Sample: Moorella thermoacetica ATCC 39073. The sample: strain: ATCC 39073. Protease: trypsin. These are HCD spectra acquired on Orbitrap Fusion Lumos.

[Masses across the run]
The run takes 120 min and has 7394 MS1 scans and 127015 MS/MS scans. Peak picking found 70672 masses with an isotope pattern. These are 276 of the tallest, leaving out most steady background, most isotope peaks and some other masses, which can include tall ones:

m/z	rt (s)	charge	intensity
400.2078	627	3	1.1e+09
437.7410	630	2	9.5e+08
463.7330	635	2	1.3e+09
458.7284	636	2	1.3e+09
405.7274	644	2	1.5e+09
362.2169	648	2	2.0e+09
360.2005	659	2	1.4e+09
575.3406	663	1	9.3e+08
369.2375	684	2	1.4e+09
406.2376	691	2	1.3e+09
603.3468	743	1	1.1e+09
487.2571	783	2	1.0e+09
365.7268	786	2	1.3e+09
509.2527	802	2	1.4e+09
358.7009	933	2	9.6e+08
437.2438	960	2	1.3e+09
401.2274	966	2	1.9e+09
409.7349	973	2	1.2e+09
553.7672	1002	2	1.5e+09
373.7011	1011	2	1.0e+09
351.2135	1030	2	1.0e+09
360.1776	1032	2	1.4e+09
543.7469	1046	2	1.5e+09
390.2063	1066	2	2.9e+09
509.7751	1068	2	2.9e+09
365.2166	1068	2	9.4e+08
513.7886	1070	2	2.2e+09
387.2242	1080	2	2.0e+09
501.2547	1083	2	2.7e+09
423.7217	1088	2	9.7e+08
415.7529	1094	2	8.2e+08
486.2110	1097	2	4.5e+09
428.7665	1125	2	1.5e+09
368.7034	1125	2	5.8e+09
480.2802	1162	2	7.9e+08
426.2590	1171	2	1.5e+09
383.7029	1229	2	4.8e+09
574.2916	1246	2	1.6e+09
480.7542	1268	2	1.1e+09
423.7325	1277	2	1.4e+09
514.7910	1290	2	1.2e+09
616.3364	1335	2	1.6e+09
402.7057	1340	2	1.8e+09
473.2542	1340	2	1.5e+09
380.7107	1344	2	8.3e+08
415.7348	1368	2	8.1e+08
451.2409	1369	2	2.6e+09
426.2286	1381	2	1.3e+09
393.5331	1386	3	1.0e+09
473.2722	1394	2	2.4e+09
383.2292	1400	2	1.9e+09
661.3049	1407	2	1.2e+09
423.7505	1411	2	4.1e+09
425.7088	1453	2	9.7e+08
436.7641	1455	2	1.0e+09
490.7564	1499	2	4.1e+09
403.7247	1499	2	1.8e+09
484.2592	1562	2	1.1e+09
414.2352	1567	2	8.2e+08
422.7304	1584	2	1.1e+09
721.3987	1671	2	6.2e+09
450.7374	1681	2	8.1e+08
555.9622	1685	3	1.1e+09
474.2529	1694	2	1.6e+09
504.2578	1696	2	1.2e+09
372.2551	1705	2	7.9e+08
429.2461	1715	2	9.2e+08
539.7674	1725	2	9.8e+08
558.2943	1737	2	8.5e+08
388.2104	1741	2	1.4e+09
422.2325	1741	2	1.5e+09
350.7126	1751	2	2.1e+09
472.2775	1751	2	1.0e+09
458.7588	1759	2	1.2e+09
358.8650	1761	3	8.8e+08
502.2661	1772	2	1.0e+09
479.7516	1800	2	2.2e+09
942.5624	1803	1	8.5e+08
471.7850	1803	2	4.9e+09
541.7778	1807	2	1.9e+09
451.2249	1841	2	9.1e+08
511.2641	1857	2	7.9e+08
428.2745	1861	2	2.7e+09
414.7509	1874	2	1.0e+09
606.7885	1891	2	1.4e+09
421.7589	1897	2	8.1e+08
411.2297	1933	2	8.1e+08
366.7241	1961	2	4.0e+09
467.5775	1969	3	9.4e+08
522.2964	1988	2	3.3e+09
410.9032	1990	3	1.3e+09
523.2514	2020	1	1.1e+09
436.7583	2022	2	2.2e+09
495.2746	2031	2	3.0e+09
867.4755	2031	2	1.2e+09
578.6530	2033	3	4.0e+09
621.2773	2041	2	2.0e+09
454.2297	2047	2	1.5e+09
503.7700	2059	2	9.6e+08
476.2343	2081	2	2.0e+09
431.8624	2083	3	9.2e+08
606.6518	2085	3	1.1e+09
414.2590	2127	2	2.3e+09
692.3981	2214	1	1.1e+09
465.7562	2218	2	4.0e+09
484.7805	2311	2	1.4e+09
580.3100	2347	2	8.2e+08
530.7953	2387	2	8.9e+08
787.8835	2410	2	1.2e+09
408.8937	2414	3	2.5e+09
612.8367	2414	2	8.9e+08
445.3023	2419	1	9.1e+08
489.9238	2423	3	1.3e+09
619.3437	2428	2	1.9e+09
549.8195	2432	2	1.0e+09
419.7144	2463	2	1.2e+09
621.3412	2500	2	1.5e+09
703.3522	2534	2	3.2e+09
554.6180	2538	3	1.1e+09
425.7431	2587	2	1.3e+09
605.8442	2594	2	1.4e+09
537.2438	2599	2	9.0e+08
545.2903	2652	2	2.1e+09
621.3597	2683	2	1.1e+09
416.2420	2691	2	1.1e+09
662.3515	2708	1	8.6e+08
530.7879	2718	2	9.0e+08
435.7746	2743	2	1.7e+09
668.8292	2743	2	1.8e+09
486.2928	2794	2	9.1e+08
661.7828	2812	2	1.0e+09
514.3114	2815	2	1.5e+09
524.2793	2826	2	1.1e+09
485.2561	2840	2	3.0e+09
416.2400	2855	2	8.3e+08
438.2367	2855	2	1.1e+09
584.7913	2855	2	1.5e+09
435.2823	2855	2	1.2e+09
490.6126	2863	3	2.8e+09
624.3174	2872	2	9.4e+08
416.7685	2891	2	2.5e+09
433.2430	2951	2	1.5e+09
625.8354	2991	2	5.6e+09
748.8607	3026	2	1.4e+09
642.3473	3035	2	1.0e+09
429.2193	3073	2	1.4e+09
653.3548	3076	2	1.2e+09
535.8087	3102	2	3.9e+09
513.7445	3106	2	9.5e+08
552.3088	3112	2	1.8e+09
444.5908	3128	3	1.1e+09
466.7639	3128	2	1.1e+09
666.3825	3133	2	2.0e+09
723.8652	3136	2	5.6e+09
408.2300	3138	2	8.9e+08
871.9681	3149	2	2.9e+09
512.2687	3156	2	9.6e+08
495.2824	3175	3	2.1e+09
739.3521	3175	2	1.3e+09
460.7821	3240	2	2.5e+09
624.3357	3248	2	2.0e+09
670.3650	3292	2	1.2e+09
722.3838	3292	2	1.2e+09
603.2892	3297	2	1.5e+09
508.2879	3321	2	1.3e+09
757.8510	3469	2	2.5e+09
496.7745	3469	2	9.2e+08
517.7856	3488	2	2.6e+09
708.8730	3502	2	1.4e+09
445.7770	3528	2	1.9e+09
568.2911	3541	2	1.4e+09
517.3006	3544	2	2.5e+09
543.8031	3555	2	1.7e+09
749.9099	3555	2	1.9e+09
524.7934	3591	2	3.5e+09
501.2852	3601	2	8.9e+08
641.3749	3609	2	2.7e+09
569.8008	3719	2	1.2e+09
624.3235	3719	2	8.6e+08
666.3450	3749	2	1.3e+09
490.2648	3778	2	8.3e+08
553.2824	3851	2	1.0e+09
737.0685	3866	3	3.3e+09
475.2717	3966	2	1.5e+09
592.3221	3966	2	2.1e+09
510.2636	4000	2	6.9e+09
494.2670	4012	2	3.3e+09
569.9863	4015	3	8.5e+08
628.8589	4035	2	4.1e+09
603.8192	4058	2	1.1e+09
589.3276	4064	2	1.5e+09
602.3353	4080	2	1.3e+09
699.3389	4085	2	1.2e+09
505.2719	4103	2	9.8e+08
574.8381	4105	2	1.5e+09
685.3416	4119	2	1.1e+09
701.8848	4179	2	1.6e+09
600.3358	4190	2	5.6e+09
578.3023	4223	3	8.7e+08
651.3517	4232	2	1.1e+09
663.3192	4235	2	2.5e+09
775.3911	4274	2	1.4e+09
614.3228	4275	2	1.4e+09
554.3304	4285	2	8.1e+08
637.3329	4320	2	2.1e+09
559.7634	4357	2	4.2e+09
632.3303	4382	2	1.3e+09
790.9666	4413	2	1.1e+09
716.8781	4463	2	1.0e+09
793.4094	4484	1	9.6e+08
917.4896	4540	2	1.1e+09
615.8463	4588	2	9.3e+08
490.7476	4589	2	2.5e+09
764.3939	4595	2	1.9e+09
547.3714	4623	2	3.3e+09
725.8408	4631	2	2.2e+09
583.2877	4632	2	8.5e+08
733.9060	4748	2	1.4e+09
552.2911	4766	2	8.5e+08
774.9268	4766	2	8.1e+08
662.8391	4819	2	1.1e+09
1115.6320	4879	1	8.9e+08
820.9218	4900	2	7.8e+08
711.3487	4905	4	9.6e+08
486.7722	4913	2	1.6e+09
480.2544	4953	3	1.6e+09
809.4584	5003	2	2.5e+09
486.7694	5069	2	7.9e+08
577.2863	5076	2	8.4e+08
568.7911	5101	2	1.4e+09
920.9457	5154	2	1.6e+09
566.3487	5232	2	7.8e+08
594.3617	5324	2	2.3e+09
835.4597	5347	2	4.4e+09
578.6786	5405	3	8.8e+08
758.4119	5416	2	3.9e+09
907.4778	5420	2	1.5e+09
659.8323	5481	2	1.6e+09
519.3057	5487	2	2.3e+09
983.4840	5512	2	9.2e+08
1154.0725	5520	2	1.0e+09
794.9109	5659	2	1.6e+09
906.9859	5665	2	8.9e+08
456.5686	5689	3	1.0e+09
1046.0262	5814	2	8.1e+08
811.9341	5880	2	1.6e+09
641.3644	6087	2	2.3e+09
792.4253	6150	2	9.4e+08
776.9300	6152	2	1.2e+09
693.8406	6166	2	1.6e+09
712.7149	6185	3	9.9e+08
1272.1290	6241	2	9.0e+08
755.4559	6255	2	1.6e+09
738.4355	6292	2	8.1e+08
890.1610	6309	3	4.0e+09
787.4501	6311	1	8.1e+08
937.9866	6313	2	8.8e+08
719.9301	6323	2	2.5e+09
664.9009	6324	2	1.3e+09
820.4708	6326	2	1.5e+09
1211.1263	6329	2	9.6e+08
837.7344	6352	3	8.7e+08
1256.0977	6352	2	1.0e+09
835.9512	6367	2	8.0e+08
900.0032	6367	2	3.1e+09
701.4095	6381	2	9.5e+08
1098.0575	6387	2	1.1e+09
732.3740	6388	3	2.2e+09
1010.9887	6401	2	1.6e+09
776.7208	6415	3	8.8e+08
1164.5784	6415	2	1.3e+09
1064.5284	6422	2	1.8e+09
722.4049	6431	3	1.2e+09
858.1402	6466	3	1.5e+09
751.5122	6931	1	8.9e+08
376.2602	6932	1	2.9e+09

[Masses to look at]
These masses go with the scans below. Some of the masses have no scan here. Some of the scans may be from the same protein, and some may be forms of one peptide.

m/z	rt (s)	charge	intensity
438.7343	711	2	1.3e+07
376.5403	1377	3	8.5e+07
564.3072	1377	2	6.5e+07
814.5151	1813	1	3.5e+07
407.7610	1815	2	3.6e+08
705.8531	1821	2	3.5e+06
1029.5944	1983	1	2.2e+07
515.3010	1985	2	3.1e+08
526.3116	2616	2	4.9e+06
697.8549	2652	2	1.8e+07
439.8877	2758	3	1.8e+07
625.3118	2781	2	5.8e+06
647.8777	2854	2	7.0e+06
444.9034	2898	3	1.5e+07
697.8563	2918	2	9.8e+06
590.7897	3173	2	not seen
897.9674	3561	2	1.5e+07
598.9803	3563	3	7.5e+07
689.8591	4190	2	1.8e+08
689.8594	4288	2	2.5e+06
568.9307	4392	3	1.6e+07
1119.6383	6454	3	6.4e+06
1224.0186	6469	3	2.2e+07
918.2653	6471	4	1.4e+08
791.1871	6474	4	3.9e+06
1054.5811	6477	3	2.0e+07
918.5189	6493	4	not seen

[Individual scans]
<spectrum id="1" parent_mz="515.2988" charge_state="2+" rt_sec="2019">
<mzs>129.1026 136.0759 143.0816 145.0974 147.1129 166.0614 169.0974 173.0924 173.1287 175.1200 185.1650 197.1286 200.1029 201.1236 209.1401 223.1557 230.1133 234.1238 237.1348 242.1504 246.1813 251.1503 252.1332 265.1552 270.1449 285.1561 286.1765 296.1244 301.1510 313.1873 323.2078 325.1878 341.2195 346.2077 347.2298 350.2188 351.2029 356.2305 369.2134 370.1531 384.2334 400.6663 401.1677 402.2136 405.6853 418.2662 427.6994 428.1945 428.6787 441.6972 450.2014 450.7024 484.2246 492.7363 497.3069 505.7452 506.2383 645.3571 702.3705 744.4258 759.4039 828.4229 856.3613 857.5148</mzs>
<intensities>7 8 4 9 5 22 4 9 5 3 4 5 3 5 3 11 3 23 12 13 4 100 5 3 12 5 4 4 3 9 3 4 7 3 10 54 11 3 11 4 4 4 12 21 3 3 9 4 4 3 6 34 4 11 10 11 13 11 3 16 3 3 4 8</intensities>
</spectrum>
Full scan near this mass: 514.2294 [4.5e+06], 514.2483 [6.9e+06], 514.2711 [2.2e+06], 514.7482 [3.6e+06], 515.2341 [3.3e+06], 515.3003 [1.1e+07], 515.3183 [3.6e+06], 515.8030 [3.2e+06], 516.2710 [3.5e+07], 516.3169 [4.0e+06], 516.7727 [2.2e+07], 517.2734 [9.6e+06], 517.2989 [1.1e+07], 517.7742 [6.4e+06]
Assignment: TAIVEGLAQK (confidence 90%)
Protein: ATPases with chaperone activity, ATP-binding subunit (Moth_0162, Q2RM39)
Peaks accounted for: y7 744.4258; y6 645.3571; b2 173.0924; a2 145.0974; y8 857.5148; y1-H2O 129.1026; y1 147.1129; b3 286.1765; y3 346.2077

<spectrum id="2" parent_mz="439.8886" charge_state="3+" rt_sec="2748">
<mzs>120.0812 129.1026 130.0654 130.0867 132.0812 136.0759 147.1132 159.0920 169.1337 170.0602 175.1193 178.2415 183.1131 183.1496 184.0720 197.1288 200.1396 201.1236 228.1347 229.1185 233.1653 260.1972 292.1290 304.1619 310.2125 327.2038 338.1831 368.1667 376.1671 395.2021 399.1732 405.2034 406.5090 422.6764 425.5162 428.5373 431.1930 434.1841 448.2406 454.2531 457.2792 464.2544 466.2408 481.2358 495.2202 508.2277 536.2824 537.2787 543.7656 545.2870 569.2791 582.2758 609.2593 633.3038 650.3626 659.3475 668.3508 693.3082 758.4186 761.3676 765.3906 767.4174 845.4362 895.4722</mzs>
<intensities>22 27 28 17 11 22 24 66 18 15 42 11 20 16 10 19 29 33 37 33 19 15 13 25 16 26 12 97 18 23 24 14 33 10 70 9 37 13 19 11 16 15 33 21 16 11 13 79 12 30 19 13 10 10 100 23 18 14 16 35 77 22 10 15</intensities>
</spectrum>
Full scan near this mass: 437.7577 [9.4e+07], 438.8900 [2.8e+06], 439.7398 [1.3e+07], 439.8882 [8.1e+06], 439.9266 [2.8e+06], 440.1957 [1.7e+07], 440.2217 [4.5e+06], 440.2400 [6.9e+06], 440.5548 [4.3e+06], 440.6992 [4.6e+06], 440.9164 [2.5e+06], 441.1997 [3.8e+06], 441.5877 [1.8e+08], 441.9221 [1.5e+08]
Assignment: unassigned

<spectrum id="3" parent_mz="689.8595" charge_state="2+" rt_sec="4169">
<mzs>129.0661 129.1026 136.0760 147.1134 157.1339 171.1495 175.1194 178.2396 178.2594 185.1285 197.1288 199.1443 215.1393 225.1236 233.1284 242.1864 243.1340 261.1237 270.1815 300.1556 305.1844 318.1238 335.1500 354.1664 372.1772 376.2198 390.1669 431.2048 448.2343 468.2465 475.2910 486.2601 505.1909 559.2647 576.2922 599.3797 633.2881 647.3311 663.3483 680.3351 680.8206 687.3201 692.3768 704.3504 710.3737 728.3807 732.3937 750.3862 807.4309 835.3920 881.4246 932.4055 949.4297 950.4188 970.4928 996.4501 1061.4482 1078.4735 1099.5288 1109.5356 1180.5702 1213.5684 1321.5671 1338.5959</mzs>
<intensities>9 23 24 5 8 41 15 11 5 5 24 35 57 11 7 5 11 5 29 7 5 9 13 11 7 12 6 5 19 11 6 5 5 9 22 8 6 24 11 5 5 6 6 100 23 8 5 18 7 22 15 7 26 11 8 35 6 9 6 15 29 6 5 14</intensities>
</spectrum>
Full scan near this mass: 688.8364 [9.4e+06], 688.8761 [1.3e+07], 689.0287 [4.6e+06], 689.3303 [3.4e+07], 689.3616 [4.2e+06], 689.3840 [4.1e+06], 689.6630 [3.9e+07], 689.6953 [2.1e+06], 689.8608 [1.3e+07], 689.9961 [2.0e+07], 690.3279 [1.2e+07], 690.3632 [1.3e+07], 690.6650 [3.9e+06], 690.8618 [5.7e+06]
Assignment: VVALDMSGMVAGTK (confidence 99%)
Protein: ATPases with chaperone activity, ATP-binding subunit (Moth_0162, Q2RM39)
Peaks accounted for: a2 171.1495; y10 996.4501; b2 199.1443; y12 1180.5702; b3 270.1815; y1-H2O 129.1026; y8 750.3862; y11 1109.5356; y9 881.4246; y4 376.2198; y7 663.3483; int ALD 300.1556; y5 475.2910; y1 147.1134; a3 242.1864; y3 305.1844
Looks chimeric with: EIELKDPYENMGAQLC[+57.0215]R, charge 3, m/z 689.33; its peaks: y1 175.1194; b2 243.1340; y2 335.1500; b3 372.1772; y3 448.2343; y4 576.2922; y5 647.3311; y6 704.3504; b6 728.3807; y7 835.3920; y8 949.4297; y9 1078.4735; y11 1338.5959

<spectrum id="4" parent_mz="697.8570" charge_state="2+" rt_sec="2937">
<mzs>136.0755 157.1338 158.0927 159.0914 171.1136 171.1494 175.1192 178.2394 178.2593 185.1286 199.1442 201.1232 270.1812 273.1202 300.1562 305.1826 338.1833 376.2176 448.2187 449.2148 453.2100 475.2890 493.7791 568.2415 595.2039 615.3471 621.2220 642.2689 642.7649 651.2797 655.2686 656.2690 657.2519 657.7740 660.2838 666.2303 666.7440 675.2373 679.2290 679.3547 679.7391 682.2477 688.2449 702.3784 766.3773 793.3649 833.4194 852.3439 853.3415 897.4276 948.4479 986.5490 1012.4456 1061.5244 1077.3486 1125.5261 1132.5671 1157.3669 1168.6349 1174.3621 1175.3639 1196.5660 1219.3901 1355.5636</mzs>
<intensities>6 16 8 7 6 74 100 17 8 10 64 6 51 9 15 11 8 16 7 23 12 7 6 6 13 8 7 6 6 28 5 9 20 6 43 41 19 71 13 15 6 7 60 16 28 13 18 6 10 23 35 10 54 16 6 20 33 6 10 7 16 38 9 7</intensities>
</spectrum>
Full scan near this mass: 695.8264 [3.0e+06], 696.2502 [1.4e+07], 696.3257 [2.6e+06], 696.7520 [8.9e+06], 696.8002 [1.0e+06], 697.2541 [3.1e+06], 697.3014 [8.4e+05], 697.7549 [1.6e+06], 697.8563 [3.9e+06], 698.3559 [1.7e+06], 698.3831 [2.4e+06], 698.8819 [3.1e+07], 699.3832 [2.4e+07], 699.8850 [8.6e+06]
Relative to scan 3, the neutral mass is about 15.99 Da heavier. The peaks in common include that scan's b2, b3, y3, y4 and y5. Shifted by that mass: scan 3's y8 to 766.3773, y9 to 897.4276, y10 to 1012.4456, y11 to 1125.5261, y12 to 1196.5660.
Assignment: VVALDMSGM[+15.9949]VAGTK (confidence 99%)
Protein: ATPases with chaperone activity, ATP-binding subunit (Moth_0162, Q2RM39)
Peaks accounted for: a2 171.1494; b2 199.1442; y10 1012.4456; b3 270.1812; y12 1196.5660; y10-CH4SO 948.4479; y12-CH4SO 1132.5671; y8 766.3773; y9++ 449.2148; y9 897.4276; y11 1125.5261; y9-CH4SO 833.4194; y4 376.2176; y11-CH4SO 1061.5244; y8-CH4SO 702.3784; int ALD 300.1562; y3 305.1826; y7-CH4SO 615.3471; y5 475.2890

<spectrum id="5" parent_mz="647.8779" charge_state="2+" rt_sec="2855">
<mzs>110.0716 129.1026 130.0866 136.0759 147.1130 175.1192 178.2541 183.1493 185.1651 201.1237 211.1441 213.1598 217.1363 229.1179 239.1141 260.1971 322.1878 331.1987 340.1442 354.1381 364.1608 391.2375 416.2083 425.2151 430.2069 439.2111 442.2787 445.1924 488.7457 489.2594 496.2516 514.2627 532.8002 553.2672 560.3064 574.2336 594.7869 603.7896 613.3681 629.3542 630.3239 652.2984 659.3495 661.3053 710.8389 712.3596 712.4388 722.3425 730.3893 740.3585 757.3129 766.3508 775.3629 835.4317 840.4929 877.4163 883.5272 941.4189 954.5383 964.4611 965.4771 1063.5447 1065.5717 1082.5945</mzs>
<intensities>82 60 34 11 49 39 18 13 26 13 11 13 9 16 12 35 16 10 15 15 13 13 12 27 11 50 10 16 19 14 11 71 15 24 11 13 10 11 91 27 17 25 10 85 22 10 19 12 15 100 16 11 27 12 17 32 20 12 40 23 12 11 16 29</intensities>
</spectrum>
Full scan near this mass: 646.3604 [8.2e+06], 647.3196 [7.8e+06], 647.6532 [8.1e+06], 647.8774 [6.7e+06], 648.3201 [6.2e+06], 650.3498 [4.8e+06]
Assignment: IVQNQVPEVLR (confidence 99%)
Protein: ATPases with chaperone activity, ATP-binding subunit (Moth_0162, Q2RM39)
Peaks accounted for: y5 613.3681; y8 954.5383; y1 175.1192; y9 1082.5945; a2 185.1651; y6 712.4388; y7 840.4929; y9-NH3 1065.5717; y9-H2O++ 532.8002; b2 213.1598
Looks chimeric with: EIRDPEHVETDVEMIK, charge 3, m/z 647.32; its peaks: y1 147.1130; y2 260.1971; y3 391.2375; b4 514.2627; b6 740.3585; b7 877.4163; y8 964.4611

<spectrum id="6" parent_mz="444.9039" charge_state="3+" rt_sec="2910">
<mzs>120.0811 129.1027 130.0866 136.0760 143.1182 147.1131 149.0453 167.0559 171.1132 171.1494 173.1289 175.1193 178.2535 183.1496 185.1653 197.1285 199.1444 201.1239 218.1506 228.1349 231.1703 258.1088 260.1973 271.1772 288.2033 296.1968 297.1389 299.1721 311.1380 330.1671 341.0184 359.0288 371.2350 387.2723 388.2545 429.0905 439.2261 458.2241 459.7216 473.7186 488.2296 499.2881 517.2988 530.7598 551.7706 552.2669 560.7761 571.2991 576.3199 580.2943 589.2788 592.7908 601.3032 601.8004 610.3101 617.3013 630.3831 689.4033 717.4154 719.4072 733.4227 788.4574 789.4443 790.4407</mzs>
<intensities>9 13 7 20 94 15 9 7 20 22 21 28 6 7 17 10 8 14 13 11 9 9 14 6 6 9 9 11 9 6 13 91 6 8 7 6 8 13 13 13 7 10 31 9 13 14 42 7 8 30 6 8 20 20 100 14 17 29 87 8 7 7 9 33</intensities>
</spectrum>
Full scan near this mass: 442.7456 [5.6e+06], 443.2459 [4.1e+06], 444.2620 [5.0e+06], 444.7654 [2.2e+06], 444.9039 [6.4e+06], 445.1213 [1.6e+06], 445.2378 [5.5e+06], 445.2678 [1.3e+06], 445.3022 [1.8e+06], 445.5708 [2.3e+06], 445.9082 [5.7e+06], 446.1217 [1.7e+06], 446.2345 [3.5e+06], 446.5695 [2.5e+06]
Assignment: IVQNQVPEVLR, carrying a calcium ion in place of two protons (+37.947 Da) at an undetermined site (confidence 90%)
Protein: ATPases with chaperone activity, ATP-binding subunit (Moth_0162, Q2RM39)
Peaks accounted for: y10++ 610.3101; y9++ 560.7761; y1 175.1193; y10-NH3++ 601.8004; y10-H2O++ 601.3032; a2 185.1653; y9-NH3++ 552.2669; y9-H2O++ 551.7706; parent-NH3+++ 439.2261; y3 387.2723; y8-NH3++ 488.2296; y2-NH3 271.1772; y2 288.2033

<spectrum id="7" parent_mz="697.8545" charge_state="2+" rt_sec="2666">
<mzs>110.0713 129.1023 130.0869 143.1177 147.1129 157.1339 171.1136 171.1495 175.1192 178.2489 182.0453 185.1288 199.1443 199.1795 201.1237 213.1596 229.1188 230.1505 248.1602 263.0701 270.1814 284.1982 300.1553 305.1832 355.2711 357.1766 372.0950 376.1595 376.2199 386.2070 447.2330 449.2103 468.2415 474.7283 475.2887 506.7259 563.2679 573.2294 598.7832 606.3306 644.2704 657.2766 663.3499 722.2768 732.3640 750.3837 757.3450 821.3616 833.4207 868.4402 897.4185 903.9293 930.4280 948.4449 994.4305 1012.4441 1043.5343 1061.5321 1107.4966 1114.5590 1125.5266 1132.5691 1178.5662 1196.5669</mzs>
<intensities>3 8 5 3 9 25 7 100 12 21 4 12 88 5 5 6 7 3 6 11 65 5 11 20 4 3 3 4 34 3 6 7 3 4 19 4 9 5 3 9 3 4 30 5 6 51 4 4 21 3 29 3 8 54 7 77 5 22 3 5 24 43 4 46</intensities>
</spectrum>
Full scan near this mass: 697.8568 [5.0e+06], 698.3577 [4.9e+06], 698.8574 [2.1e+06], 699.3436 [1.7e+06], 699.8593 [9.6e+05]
The same precursor as scan 4, but 5 min earlier. A modification may sit on another residue here, which would move the fragments between the two sites. Recurring here: scan 4's y3, y4, y5, y9, y9++, y10, y11 and y12.
Assignment: VVALDM[+15.9949]SGMVAGTK (confidence 99%)
Protein: ATPases with chaperone activity, ATP-binding subunit (Moth_0162, Q2RM39)
Peaks accounted for: a2 171.1495; b2 199.1443; y10 1012.4441; b3 270.1814; y10-CH4SO 948.4449; y8 750.3837; y12 1196.5669; y12-CH4SO 1132.5691; y4 376.2199; y7 663.3499; y9 897.4185; int AL-CO 157.1339; y11 1125.5266; y11-CH4SO 1061.5321; y9-CH4SO 833.4207; y3 305.1832; y5 475.2887; int AL 185.1288; int ALD 300.1553; int DM[+15.9949] 263.0701; y6 606.3306; y11++ 563.2679; y1 147.1129; y1-H2O 129.1023; y10-H2O 994.4305; int VA 171.1136; int LD 229.1188; y9++ 449.2103; b7 732.3640; y2 248.1602; y1-NH3 130.0869; int VAL 284.1982; int LD-CO 201.1237; y10++ 506.7259; y12-H2O 1178.5662; y10-CH4SO++ 474.7283; y2-H2O 230.1505; y12++ 598.7832; int VA-CO 143.1177

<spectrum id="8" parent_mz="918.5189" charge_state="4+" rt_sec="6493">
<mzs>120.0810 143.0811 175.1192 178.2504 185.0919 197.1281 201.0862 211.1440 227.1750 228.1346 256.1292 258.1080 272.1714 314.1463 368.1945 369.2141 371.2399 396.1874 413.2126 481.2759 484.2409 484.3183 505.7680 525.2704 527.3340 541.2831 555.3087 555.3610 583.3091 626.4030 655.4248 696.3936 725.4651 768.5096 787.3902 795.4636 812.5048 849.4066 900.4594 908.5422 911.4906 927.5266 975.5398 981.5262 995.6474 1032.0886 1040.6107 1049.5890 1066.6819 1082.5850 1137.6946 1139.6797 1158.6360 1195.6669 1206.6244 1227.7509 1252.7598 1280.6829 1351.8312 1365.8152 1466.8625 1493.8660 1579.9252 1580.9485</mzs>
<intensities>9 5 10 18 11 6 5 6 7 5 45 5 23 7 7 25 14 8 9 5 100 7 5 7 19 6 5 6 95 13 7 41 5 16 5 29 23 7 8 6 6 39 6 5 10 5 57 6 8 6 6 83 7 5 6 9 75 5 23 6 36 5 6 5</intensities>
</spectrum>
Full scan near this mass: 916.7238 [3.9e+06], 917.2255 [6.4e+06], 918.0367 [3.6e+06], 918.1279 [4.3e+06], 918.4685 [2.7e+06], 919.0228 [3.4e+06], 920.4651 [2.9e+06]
Assignment: AAGNVILFIDELHTLIGAGAAEGAIDAANILKPALAR selected as M+1 (confidence 90%)
Protein: ATPases with chaperone activity, ATP-binding subunit (Moth_0162, Q2RM39)
Peaks accounted for: y12 1252.7598; y5 527.3340; y7 768.5096; y1 175.1192; y9 995.6474; b5 413.2126; Imm-F 120.0810; y10 1066.6819; b5-NH3 396.1874; b4 314.1463; y6 655.4248; y11 1137.6946; y21++ 975.5398; y13 1365.8152; y15 1493.8660; b2 143.0811; y22++ 1032.0886

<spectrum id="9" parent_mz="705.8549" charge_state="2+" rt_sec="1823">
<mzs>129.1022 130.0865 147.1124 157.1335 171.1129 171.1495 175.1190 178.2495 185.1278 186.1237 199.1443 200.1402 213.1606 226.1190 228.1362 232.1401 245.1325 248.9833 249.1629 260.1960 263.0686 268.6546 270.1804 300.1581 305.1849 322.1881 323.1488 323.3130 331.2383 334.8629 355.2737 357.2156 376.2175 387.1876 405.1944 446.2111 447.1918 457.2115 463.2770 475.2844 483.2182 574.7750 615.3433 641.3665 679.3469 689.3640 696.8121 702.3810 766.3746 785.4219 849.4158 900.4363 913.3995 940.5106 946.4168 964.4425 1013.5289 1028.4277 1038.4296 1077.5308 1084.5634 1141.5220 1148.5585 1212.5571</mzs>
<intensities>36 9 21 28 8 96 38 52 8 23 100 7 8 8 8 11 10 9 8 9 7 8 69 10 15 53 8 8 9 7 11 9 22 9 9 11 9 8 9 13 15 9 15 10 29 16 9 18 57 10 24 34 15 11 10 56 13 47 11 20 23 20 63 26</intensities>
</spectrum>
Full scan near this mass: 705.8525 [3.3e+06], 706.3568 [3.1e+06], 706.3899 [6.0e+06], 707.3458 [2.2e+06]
Against scan 4, the neutral mass is about 16.00 Da heavier. Recurring here: scan 4's b2, b3, y3, y4, y5 and y8. Moved by the same mass, divided by the ion's charge: scan 4's y9++ to 457.2115, y10 to 1028.4277, y11 to 1141.5220, y12 to 1212.5571.
Assignment: VVALDM[+15.9949]SGM[+15.9949]VAGTK (confidence 99%)
Protein: ATPases with chaperone activity, ATP-binding subunit (Moth_0162, Q2RM39)
Peaks accounted for: b2 199.1443; a2 171.1495; b3 270.1804; y12-CH4SO 1148.5585; y8 766.3746; y10-CH4SO 964.4425; y10 1028.4277; y1-H2O 129.1022; y7 679.3469; int AL-CO 157.1335; y12 1212.5571; y9-CH4SO 849.4158; y4 376.2175; y1 147.1124; y11 1141.5220; y8-CH4SO 702.3810; y9 913.3995; y3 305.1849; y7-CH4SO 615.3433; y5 475.2844; int ALDM[+15.9949] 447.1918; y1-NH3 130.0865; int AL 185.1278; int VA 171.1129; y9++ 457.2115; int DM[+15.9949] 263.0686

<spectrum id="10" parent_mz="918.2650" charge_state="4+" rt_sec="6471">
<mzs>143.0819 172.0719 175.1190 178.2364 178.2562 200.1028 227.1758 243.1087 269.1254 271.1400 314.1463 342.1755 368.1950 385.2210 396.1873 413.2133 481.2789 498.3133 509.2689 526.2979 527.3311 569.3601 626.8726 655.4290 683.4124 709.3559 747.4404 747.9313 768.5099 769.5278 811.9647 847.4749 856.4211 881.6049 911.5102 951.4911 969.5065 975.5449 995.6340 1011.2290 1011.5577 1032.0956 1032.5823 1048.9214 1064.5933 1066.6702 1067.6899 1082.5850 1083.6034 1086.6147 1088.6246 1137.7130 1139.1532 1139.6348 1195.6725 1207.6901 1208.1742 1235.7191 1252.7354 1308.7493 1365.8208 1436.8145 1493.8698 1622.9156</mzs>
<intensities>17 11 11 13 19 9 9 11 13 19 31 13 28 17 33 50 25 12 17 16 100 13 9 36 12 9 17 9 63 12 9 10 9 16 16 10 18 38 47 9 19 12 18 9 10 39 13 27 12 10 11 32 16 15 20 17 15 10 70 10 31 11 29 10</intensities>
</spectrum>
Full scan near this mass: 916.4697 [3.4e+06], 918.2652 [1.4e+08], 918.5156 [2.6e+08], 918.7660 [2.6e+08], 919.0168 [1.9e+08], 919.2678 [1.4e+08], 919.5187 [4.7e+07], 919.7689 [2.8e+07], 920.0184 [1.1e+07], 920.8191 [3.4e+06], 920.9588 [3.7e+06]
Assignment: AAGNVILFIDELHTLIGAGAAEGAIDAANILKPALAR (confidence 99%)
Protein: ATPases with chaperone activity, ATP-binding subunit (Moth_0162, Q2RM39)
Peaks accounted for: y5 527.3311; y12 1252.7354; y7 768.5099; b5 413.2133; y9 995.6340; y10 1066.6702; y21++ 975.5449; y6 655.4290; b5-NH3 396.1873; y11 1137.7130; b4 314.1463; y13 1365.8208; y15 1493.8698; y30+++ isotope 1011.5577; int GNV 271.1400; b2 143.0819; a5 385.2210; y15++ 747.4404; y25++ 1207.6901; b6-NH3 509.2689; y19++ 911.5102; b6 526.2979; y8 881.6049; y24++ 1139.1532; y11++ 569.3601; int AGNV 342.1755; y22++ 1032.0956; y9++ 498.3133; y13++ 683.4124; y23++ 1088.6246; int GN 172.0719; y1 175.1190; int AGN 243.1087; y17++ 847.4749; y12-NH3 1235.7191; y32+++ 1086.6147; y16 1622.9156; y12++ 626.8726; y30+++ 1011.2290; int IL 227.1758; b3 200.1028; y31+++ 1048.9214; y16++ 811.9647

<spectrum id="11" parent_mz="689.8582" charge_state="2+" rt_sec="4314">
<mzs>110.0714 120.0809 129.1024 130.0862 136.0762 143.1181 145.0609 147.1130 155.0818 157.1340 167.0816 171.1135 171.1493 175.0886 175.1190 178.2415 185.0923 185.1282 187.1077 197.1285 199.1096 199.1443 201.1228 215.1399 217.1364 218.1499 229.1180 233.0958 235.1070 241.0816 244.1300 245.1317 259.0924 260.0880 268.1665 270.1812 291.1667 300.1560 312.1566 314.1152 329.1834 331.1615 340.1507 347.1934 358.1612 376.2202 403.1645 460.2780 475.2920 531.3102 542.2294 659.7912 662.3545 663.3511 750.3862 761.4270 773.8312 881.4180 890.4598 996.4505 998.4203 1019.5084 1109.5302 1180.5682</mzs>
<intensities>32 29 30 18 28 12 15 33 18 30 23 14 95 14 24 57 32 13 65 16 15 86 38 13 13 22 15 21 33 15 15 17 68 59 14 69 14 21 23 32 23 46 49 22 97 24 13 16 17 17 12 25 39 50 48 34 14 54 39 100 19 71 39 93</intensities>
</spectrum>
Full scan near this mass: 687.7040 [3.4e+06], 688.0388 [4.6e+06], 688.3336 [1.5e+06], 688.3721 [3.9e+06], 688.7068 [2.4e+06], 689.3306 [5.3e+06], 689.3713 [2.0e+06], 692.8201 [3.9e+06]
The same precursor as scan 3, but 2 min later. The peaks in common include scan 3's y4, y5, y7, y8, y9, y10, y11 and y12.
Assignment: VVALDMSGMVAGTK (confidence 99%)
Protein: ATPases with chaperone activity, ATP-binding subunit (Moth_0162, Q2RM39)
Peaks accounted for: y10 996.4505; a2 171.1493; y12 1180.5682; b2 199.1443; b3 270.1812; y9 881.4180; y7 663.3511; y8 750.3862; y11 1109.5302; y1 147.1130; y1-H2O 129.1024; y4 376.2202; int VAGT 329.1834; int ALD 300.1560; y1-NH3 130.0862; y5 475.2920
Looks chimeric with: SGDVEEVMAIEAK, charge 2, m/z 689.33; its peaks: b2 145.0609; y2 218.1499; b3 260.0880; y3 347.1934; y4 460.2780; y5 531.3102; y6 662.3545; y7 761.4270; y9 1019.5084

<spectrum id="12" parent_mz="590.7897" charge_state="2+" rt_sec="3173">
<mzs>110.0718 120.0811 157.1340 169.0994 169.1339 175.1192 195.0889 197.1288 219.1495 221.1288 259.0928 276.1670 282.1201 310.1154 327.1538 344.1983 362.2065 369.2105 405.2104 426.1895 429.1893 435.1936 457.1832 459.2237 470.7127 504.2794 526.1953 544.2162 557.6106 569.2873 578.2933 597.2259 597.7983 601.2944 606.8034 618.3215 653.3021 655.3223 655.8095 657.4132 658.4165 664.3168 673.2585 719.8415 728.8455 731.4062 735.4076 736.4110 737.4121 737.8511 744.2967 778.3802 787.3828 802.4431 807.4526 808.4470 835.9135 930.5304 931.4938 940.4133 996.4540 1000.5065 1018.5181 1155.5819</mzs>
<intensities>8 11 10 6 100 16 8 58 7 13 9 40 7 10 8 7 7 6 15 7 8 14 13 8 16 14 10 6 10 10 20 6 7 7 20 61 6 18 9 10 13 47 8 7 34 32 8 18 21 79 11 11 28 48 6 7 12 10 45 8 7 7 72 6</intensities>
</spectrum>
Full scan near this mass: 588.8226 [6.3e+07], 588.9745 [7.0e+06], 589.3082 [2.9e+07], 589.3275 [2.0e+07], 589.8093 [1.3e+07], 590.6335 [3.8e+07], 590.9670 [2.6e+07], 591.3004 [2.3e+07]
Assignment: ALDMSGMVAGTK (confidence 55%)
Protein: ATPases with chaperone activity, ATP-binding subunit (Moth_0162, Q2RM39), if the peptide is right
Peaks accounted for: a2 157.1340; y10 996.4540

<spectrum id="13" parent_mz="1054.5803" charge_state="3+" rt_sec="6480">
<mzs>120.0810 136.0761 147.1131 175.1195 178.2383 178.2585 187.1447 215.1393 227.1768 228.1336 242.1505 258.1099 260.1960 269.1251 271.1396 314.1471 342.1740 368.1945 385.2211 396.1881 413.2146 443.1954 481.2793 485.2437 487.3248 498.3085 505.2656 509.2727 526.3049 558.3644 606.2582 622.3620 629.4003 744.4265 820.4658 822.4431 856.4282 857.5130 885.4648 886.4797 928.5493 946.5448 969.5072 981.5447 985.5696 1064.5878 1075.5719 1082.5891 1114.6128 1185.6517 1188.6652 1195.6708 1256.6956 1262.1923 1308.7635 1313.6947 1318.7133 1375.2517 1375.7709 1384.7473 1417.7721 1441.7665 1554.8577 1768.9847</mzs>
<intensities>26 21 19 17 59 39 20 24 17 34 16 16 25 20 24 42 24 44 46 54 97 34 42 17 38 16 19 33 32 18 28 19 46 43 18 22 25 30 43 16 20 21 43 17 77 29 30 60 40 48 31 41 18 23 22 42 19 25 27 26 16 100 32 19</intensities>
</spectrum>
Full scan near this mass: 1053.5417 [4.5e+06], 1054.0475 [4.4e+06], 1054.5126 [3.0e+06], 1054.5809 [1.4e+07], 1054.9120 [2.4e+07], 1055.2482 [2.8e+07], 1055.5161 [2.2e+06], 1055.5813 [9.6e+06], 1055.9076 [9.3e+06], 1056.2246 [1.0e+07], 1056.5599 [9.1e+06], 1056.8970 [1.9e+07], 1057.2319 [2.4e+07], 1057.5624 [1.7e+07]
Against scan 10, this peptide measures about 508.31 Da lighter. The peaks in common include that scan's b4, b5 and b6. Moved by the same mass: scan 10's y6 to 147.1131 (y1 here), y7 to 260.1960 (y2 here), y9 to 487.3248 (y4 here), y10 to 558.3644 (y5 here), y11 to 629.4003 (y6 here).
Assignment: AAGNVILFIDELHTLIGAGAAEGAIDAANILK (confidence 99%)
Protein: ATPases with chaperone activity, ATP-binding subunit (Moth_0162, Q2RM39)
Peaks accounted for: y16 1441.7665; b5 413.2146; y10 985.5696; b5-NH3 396.1881; y12 1185.6517; y6 629.4003; a5 385.2211; y7 744.4265; b4 314.1471; y11 1114.6128; y4 487.3248; int NI 228.1336; b6-NH3 509.2727; y17 1554.8577; b6 526.3049; y8 857.5130; Imm-F 120.0810; y15 1384.7473; y2 260.1960; y27++ 1375.2517; int GNV 271.1396; int TL 215.1393; y25++ 1262.1923; y9 928.5493; y3++ 187.1447; y1 147.1131; b7-NH3 622.3620; y19 1768.9847; y26++ 1318.7133; y5 558.3644; b12 1256.6956; int IL 227.1768; int IGA 242.1505; int AEG 258.1099; a6 498.3085

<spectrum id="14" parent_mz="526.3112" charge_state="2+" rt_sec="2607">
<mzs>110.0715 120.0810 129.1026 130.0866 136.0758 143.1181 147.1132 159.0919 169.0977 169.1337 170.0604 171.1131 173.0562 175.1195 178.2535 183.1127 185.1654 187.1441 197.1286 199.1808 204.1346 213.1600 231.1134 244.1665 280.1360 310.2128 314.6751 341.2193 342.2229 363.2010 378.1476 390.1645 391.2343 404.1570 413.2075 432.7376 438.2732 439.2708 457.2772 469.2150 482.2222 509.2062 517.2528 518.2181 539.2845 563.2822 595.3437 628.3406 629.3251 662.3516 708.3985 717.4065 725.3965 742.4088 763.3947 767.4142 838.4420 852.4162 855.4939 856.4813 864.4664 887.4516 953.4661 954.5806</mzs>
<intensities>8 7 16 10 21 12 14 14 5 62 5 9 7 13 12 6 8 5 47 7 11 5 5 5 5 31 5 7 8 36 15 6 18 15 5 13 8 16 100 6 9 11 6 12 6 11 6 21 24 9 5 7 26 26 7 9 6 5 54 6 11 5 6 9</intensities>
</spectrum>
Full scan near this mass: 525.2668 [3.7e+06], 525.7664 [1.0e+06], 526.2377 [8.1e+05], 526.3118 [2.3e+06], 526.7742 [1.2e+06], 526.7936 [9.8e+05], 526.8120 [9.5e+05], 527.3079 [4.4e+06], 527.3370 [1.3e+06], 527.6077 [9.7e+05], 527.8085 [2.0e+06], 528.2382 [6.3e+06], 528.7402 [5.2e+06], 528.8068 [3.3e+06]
Assignment: PVLIGDPGVGK (confidence 99%)
Protein: ATPases with chaperone activity, ATP-binding subunit (Moth_0162, Q2RM39)
Peaks accounted for: y5 457.2772; a2 169.1337; y9 855.4939; b2 197.1286; b3 310.2128; y8 742.4088; y7 629.3251; y1-H2O 129.1026; y1 147.1132; int IG-CO 143.1181; y2 204.1346; y1-NH3 130.0866; int IG 171.1131; int VL-CO 185.1654; int GD 173.0562; b6 595.3437; int VL 213.1600

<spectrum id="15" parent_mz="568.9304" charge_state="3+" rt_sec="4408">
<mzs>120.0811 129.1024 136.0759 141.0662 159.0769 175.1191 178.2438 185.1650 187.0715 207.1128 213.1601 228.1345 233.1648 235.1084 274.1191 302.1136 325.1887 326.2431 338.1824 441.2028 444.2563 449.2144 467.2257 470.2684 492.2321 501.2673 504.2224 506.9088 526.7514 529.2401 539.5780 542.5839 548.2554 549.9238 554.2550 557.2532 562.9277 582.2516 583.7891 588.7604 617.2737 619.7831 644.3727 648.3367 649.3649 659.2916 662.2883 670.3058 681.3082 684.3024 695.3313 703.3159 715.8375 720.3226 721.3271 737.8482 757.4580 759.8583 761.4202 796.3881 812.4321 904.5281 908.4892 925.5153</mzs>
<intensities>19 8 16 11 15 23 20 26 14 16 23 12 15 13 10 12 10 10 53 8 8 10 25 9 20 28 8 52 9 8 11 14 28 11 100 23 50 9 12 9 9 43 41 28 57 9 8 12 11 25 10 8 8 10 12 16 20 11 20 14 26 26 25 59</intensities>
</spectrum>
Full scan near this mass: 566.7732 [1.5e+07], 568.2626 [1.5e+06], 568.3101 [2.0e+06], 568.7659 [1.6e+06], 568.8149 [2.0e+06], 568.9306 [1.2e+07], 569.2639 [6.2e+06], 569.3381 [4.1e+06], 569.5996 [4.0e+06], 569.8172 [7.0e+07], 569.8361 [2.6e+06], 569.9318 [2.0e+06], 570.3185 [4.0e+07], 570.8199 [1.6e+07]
Assignment: none found

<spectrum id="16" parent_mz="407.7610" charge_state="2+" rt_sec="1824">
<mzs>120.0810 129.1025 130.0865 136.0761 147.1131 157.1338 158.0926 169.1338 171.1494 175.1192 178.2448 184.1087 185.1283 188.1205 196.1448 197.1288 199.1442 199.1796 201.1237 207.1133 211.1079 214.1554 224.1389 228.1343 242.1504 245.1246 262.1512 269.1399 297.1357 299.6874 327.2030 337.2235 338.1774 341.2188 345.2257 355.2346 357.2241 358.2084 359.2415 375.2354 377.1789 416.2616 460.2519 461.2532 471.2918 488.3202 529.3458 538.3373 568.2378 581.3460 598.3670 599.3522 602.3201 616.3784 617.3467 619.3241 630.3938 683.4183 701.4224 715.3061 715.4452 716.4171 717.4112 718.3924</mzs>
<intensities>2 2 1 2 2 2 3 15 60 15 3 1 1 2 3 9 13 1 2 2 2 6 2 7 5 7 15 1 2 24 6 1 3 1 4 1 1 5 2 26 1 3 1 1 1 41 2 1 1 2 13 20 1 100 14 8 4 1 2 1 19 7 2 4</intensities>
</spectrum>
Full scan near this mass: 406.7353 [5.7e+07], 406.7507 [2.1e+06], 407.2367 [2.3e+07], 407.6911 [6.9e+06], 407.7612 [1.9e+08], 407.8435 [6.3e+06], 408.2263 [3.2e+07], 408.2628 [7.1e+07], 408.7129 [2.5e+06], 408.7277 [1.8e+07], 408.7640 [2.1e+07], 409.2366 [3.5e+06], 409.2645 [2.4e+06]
Assignment: VVQILSR (confidence 99%)
Protein: ATPases with chaperone activity, ATP-binding subunit (Moth_0162, Q2RM39)
Peaks accounted for: y5 616.3784; a2 171.1494; y4 488.3202; y3 375.2354; y5-H2O++ 299.6874; y5-NH3 599.3522; y6 715.4452; y1 175.1192; y2 262.1512; b2 199.1442; y5-H2O 598.3670; y2-NH3 245.1246; int VQ 228.1343; b3 327.2030; int QI-CO 214.1554; y3-NH3 358.2084; int QI 242.1504; y1-NH3 158.0926; int LS 201.1237; int QIL 355.2346; y3-H2O 357.2241; y4-NH3 471.2918; int VQI 341.2188

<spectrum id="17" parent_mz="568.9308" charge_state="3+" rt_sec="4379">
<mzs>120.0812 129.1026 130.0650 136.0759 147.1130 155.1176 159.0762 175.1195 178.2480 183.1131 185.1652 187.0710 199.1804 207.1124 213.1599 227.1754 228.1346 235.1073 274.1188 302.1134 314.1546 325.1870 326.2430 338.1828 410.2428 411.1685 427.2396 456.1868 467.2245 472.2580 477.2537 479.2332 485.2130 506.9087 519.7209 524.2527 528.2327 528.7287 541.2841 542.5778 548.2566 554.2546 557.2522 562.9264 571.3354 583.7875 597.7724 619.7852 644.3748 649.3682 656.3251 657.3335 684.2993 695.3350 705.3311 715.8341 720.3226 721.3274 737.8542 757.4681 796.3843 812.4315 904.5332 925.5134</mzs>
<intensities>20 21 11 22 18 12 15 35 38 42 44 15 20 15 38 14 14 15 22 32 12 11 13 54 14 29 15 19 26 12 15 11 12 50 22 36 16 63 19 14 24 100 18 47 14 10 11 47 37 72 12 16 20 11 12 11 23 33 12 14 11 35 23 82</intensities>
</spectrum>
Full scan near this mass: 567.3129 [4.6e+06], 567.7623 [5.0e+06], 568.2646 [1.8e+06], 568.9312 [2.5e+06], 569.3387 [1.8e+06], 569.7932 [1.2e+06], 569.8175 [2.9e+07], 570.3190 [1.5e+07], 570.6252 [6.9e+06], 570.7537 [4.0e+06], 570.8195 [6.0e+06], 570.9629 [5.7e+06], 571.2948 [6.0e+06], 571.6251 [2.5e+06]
Assignment: unidentified

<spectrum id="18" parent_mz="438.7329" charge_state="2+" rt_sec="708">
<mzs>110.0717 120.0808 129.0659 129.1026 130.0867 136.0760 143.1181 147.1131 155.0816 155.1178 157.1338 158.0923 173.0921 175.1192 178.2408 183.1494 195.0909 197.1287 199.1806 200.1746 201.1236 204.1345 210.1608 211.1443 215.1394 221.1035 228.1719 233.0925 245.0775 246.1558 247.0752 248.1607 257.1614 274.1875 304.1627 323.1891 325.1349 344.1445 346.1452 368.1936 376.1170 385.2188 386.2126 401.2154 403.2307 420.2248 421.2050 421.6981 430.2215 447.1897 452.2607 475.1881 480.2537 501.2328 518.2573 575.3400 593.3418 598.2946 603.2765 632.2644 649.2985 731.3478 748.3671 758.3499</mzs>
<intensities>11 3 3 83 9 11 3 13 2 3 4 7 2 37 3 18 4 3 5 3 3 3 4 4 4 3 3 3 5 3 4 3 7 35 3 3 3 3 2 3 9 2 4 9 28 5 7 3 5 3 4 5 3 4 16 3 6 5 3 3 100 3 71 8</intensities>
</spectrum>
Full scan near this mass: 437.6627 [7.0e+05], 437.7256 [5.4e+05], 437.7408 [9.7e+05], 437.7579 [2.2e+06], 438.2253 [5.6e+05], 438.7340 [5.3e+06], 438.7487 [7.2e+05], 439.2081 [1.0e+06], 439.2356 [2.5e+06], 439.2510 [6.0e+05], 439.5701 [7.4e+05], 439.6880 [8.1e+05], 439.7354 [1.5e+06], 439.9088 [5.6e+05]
Assignment: KVMDEVR (confidence 99%)
Protein: ATPases with chaperone activity, ATP-binding subunit (Moth_0162, Q2RM39)
Peaks accounted for: y5 649.2985; y6 748.3671; y1 175.1192; y2 274.1875; y3 403.2307; y4 518.2573; int MDE 376.1170; y1-NH3 158.0923; y2-NH3 257.1614; int DE 245.0775; int VMDE 475.1881; parent-NH3++ 430.2215; y4-NH3 501.2328; int MD 247.0752; b2-H2O 210.1608; b2-NH3 211.1443; b2 228.1719; a2 200.1746; b5 603.2765; int DEV 344.1445; int VMD 346.1452; y3-H2O 385.2188

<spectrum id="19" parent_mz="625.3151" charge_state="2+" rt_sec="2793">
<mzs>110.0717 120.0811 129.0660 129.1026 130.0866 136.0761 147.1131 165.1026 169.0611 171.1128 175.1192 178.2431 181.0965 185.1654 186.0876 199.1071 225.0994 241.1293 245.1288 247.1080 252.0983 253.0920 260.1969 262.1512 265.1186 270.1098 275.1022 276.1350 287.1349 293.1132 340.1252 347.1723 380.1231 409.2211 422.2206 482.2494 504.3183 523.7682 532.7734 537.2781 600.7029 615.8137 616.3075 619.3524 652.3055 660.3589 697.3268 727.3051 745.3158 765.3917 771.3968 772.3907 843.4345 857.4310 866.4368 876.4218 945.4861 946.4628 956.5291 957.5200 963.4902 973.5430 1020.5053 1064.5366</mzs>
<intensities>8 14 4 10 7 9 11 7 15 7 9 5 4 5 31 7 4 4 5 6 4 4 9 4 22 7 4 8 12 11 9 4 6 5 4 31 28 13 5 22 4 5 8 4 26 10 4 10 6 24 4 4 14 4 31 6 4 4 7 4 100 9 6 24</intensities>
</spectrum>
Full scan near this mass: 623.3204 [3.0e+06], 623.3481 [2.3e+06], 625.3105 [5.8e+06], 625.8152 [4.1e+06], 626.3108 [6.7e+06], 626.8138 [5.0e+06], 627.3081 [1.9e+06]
Assignment: GQTPTLDQFSR (confidence 99%)
Protein: ATPases with chaperone activity, ATP-binding subunit (Moth_0162, Q2RM39)
Peaks accounted for: y8 963.4902; y7 866.4368; y8++ 482.2494; b2 186.0876; y5 652.3055; y6 765.3917; y9 1064.5366; y4 537.2781; b2-NH3 169.0611; Imm-F 120.0811; y9-H2O++ 523.7682; b3 287.1349; y1 175.1192; int QF 276.1350; parent-H2O++ 616.3075; b3-NH3 270.1098; int TP-CO 171.1128; int TP 199.1071; y3 409.2211; y9++ 532.7734; y2 262.1512; y8-H2O 945.4861; int TP-H2O 181.0965; y8-NH3 946.4628

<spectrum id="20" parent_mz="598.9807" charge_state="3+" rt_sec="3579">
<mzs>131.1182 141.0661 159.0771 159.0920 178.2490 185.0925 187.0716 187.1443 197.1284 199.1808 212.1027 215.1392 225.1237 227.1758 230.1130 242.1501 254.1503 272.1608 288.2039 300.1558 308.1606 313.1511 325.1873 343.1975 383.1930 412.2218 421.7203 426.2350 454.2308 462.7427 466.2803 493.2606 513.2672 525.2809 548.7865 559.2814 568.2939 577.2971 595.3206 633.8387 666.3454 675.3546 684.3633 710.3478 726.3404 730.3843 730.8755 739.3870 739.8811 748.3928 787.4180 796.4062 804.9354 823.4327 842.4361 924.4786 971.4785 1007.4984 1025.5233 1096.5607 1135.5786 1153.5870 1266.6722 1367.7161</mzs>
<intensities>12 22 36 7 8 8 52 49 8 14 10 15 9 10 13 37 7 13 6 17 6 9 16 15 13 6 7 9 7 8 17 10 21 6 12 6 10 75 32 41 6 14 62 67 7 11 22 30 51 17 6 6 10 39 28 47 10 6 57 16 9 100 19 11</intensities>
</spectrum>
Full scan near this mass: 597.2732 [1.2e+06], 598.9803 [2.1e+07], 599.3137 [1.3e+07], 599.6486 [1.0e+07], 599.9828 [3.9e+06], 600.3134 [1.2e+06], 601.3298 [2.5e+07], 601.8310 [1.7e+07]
Assignment: GELQTIGATTIDEYRK (confidence 99%)
Protein: ATPases with chaperone activity, ATP-binding subunit (Moth_0162, Q2RM39)
Peaks accounted for: y10 1153.5870; y10++ 577.2971; y5 710.3478; y12++ 684.3633; y8 1025.5233; b2 187.0716; y13-NH3++ 739.8811; int TI-CO 187.1443; y7 924.4786; y11++ 633.8387; y6 823.4327; int LQ 242.1501; a2 159.0771; y4 595.3206; y13-H2O++ 739.3870; y8++ 513.2672; y11 1266.6722; b3 300.1558; y13++ 748.3928; y3 466.2803; int LQT-H2O 325.1873; y9 1096.5607; int LQT 343.1975; int TI 215.1392; y12-H2O++ 675.3546; int QT 230.1130; a3 272.1608; y9++ 548.7865; y12 1367.7161; int QT-H2O 212.1027; y14++ 804.9354; y10-H2O++ 568.2939; y10-H2O 1135.5786; y7++ 462.7427; int TI-H2O 197.1284; y7-NH3++ 454.2308; y6++ 412.2218

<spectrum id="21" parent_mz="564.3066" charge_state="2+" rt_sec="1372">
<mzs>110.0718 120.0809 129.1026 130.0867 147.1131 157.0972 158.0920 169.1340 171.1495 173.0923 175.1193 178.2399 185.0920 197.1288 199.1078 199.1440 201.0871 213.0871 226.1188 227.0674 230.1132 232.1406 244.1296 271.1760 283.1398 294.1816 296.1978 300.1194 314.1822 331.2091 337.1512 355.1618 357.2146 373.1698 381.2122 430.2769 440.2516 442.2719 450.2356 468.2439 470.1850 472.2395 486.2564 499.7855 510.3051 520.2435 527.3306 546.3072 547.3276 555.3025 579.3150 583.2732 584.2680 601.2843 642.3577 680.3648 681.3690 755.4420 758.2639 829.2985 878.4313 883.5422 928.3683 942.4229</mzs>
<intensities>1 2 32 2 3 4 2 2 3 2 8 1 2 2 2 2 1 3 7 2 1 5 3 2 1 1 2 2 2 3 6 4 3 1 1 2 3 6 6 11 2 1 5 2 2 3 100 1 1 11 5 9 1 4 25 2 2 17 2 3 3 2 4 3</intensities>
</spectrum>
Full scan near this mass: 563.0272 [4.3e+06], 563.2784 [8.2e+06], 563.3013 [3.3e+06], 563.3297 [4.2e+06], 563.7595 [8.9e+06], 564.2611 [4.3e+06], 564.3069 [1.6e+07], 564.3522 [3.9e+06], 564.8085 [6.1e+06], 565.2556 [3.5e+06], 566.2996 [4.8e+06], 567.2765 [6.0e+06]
Assignment: EDKLDPVVGR (confidence 99%)
Protein: ATPases with chaperone activity, ATP-binding subunit (Moth_0162, Q2RM39)
Peaks accounted for: y5 527.3306; int VG-CO 129.1026; y6 642.3577; y7 755.4420; b4-H2O 468.2439; parent-H2O++ 555.3025; b5-H2O 583.2732; y1 175.1193; y8++ 442.2719; b4 486.2564; y2 232.1406; b5 601.2843; b3-H2O 355.1618; int VG 157.0972; int DK 244.1296; int VV-CO 171.1495; y3 331.2091; int DKL 357.2146; int DP 213.0871; int PV 197.1288; y3-NH3 314.1822; y5-NH3 510.3051; int VV 199.1440; y8 883.5422; y4 430.2769; y9++ 499.7855; b2-H2O 227.0674; int PV-CO 169.1340; y1-NH3 158.0920; int PVV 296.1978; int DKLD 472.2395; b3 373.1698
Looks chimeric with: SPDM[+15.9949]TPTSFK, charge 2, m/z 563.76; its peaks: y1 147.1131; b2 185.0920; y2 294.1816; b3 300.1194; y3 381.2122; y5 579.3150; y6 680.3648; y8 942.4229

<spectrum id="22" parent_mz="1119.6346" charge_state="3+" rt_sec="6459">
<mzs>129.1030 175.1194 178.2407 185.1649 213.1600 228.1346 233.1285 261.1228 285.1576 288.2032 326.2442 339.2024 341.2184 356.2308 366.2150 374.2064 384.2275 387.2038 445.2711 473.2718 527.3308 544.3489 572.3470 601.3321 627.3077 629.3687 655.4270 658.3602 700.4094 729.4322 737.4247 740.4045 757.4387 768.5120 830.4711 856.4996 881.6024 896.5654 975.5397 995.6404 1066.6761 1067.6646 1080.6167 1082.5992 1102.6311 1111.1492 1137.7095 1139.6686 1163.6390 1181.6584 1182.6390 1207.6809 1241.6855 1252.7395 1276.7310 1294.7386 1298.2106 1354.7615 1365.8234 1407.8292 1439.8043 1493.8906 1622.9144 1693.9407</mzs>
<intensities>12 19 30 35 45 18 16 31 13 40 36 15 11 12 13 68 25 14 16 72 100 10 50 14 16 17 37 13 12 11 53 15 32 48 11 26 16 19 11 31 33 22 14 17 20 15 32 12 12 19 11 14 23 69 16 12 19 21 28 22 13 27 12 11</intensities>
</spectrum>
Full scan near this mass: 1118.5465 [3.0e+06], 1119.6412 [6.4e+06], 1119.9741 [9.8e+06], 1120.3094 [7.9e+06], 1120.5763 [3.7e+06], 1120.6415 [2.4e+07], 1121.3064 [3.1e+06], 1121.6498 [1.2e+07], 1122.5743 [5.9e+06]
Against scan 10, the neutral mass is about 313.15 Da lighter. Recurring here: that scan's y10, y11, y12, y13, y15, y16, y21++ and y25++.
Assignment: VILFIDELHTLIGAGAAEGAIDAANILKPALAR (confidence 99%)
Protein: ATPases with chaperone activity, ATP-binding subunit (Moth_0162, Q2RM39)
Peaks accounted for: y5 527.3308; y12 1252.7395; y7 768.5120; b2 213.1600; y6 655.4270; b3 326.2442; a2 185.1649; y10 1066.6761; y11 1137.7095; y9 995.6404; y13 1365.8234; y15 1493.8906; b12 1407.8292; y1 175.1194; b10 1181.6584; int NI 228.1346; b11-H2O 1276.7310; y8 881.6024; b9 1080.6167; y25++ 1207.6809; b10-H2O 1163.6390; y16 1622.9144; b11 1294.7386; b7 830.4711; y21++ 975.5397; int NIL 341.2184

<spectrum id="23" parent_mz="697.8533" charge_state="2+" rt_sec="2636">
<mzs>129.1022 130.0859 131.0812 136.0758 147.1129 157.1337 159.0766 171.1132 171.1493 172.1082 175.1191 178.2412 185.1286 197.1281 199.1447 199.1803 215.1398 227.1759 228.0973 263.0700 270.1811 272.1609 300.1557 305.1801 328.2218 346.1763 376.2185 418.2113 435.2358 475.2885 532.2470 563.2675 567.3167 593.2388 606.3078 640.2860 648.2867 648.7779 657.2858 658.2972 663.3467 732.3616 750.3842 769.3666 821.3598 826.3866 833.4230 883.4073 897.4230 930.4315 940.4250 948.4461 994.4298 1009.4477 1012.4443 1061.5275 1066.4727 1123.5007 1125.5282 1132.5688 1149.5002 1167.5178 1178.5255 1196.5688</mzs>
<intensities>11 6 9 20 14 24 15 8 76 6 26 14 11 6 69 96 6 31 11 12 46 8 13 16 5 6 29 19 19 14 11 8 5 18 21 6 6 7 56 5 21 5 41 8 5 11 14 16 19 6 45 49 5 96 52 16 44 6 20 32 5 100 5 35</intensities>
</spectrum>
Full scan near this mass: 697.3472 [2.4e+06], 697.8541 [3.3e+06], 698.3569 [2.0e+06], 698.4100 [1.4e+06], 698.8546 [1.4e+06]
The same precursor as scan 7 and at about the same time. Shared peaks include scan 7's y5, y7, y8, y9, y10, y11, y11++ and y12.
Assignment: VVALDM[+15.9949]SGMVAGTK (confidence 99%)
Protein: ATPases with chaperone activity, ATP-binding subunit (Moth_0162, Q2RM39)
Peaks accounted for: a2 171.1493; b2 199.1447; y10 1012.4443; y10-CH4SO 948.4461; b3 270.1811; y8 750.3842; y12 1196.5688; y12-CH4SO 1132.5688; y4 376.2185; y7 663.3467; y11 1125.5282; y9 897.4230; y3 305.1801; y11-CH4SO 1061.5275; y9-CH4SO 833.4230; y5 475.2885; y1 147.1129; int ALD 300.1557; y1-H2O 129.1022; y11++ 563.2675; y1-NH3 130.0859; y10-H2O 994.4298; b7 732.3616

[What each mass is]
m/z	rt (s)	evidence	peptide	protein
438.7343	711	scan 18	KVMDEVR	ATPases with chaperone activity, ATP-binding subunit (Q2RM39)
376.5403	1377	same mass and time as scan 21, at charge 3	EDKLDPVVGR	ATPases with chaperone activity, ATP-binding subunit (Q2RM39)
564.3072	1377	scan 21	EDKLDPVVGR	ATPases with chaperone activity, ATP-binding subunit (Q2RM39)
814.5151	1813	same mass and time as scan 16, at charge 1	VVQILSR	ATPases with chaperone activity, ATP-binding subunit (Q2RM39)
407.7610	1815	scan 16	VVQILSR	ATPases with chaperone activity, ATP-binding subunit (Q2RM39)
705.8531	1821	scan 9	VVALDM[+15.9949]SGM[+15.9949]VAGTK	ATPases with chaperone activity, ATP-binding subunit (Q2RM39)
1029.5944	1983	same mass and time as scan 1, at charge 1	TAIVEGLAQK	ATPases with chaperone activity, ATP-binding subunit (Q2RM39)
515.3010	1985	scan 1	TAIVEGLAQK	ATPases with chaperone activity, ATP-binding subunit (Q2RM39)
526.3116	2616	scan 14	PVLIGDPGVGK	ATPases with chaperone activity, ATP-binding subunit (Q2RM39)
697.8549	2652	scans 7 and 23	VVALDM[+15.9949]SGMVAGTK	ATPases with chaperone activity, ATP-binding subunit (Q2RM39)
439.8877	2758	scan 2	unknown	-
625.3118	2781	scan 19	GQTPTLDQFSR	ATPases with chaperone activity, ATP-binding subunit (Q2RM39)
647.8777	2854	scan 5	IVQNQVPEVLR	ATPases with chaperone activity, ATP-binding subunit (Q2RM39)
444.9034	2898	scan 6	IVQNQVPEVLR with a calcium ion in place of two protons (+37.947 Da) (unlocalised)	ATPases with chaperone activity, ATP-binding subunit (Q2RM39)
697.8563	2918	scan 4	VVALDMSGM[+15.9949]VAGTK	ATPases with chaperone activity, ATP-binding subunit (Q2RM39)
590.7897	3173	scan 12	ALDMSGMVAGTK (uncertain)	ATPases with chaperone activity, ATP-binding subunit (Q2RM39), if the peptide is right
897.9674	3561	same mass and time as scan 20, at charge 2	GELQTIGATTIDEYRK	ATPases with chaperone activity, ATP-binding subunit (Q2RM39)
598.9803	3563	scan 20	GELQTIGATTIDEYRK	ATPases with chaperone activity, ATP-binding subunit (Q2RM39)
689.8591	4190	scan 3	VVALDMSGMVAGTK	ATPases with chaperone activity, ATP-binding subunit (Q2RM39)
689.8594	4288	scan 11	VVALDMSGMVAGTK	ATPases with chaperone activity, ATP-binding subunit (Q2RM39)
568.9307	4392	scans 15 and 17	unknown	-
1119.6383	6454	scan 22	VILFIDELHTLIGAGAAEGAIDAANILKPALAR	ATPases with chaperone activity, ATP-binding subunit (Q2RM39)
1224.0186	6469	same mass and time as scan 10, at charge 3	AAGNVILFIDELHTLIGAGAAEGAIDAANILKPALAR	ATPases with chaperone activity, ATP-binding subunit (Q2RM39)
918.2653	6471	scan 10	AAGNVILFIDELHTLIGAGAAEGAIDAANILKPALAR	ATPases with chaperone activity, ATP-binding subunit (Q2RM39)
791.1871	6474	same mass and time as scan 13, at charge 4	AAGNVILFIDELHTLIGAGAAEGAIDAANILK	ATPases with chaperone activity, ATP-binding subunit (Q2RM39)
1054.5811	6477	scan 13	AAGNVILFIDELHTLIGAGAAEGAIDAANILK	ATPases with chaperone activity, ATP-binding subunit (Q2RM39)
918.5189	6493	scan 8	AAGNVILFIDELHTLIGAGAAEGAIDAANILKPALAR selected as M+1	ATPases with chaperone activity, ATP-binding subunit (Q2RM39)

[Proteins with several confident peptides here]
- Scans 1, 3, 4, 5, 6, 7, 8, 9, 10, 11, 13, 14, 16, 18, 19, 20, 21, 22 and 23: 12 peptides of ATPases with chaperone activity, ATP-binding subunit (Moth_0162, Q2RM39). These scans cover residues 189-199, 207-216, 223-229, 235-266, 270-283 and 294-353 of its 840 residues. Scan 12 may belong here too.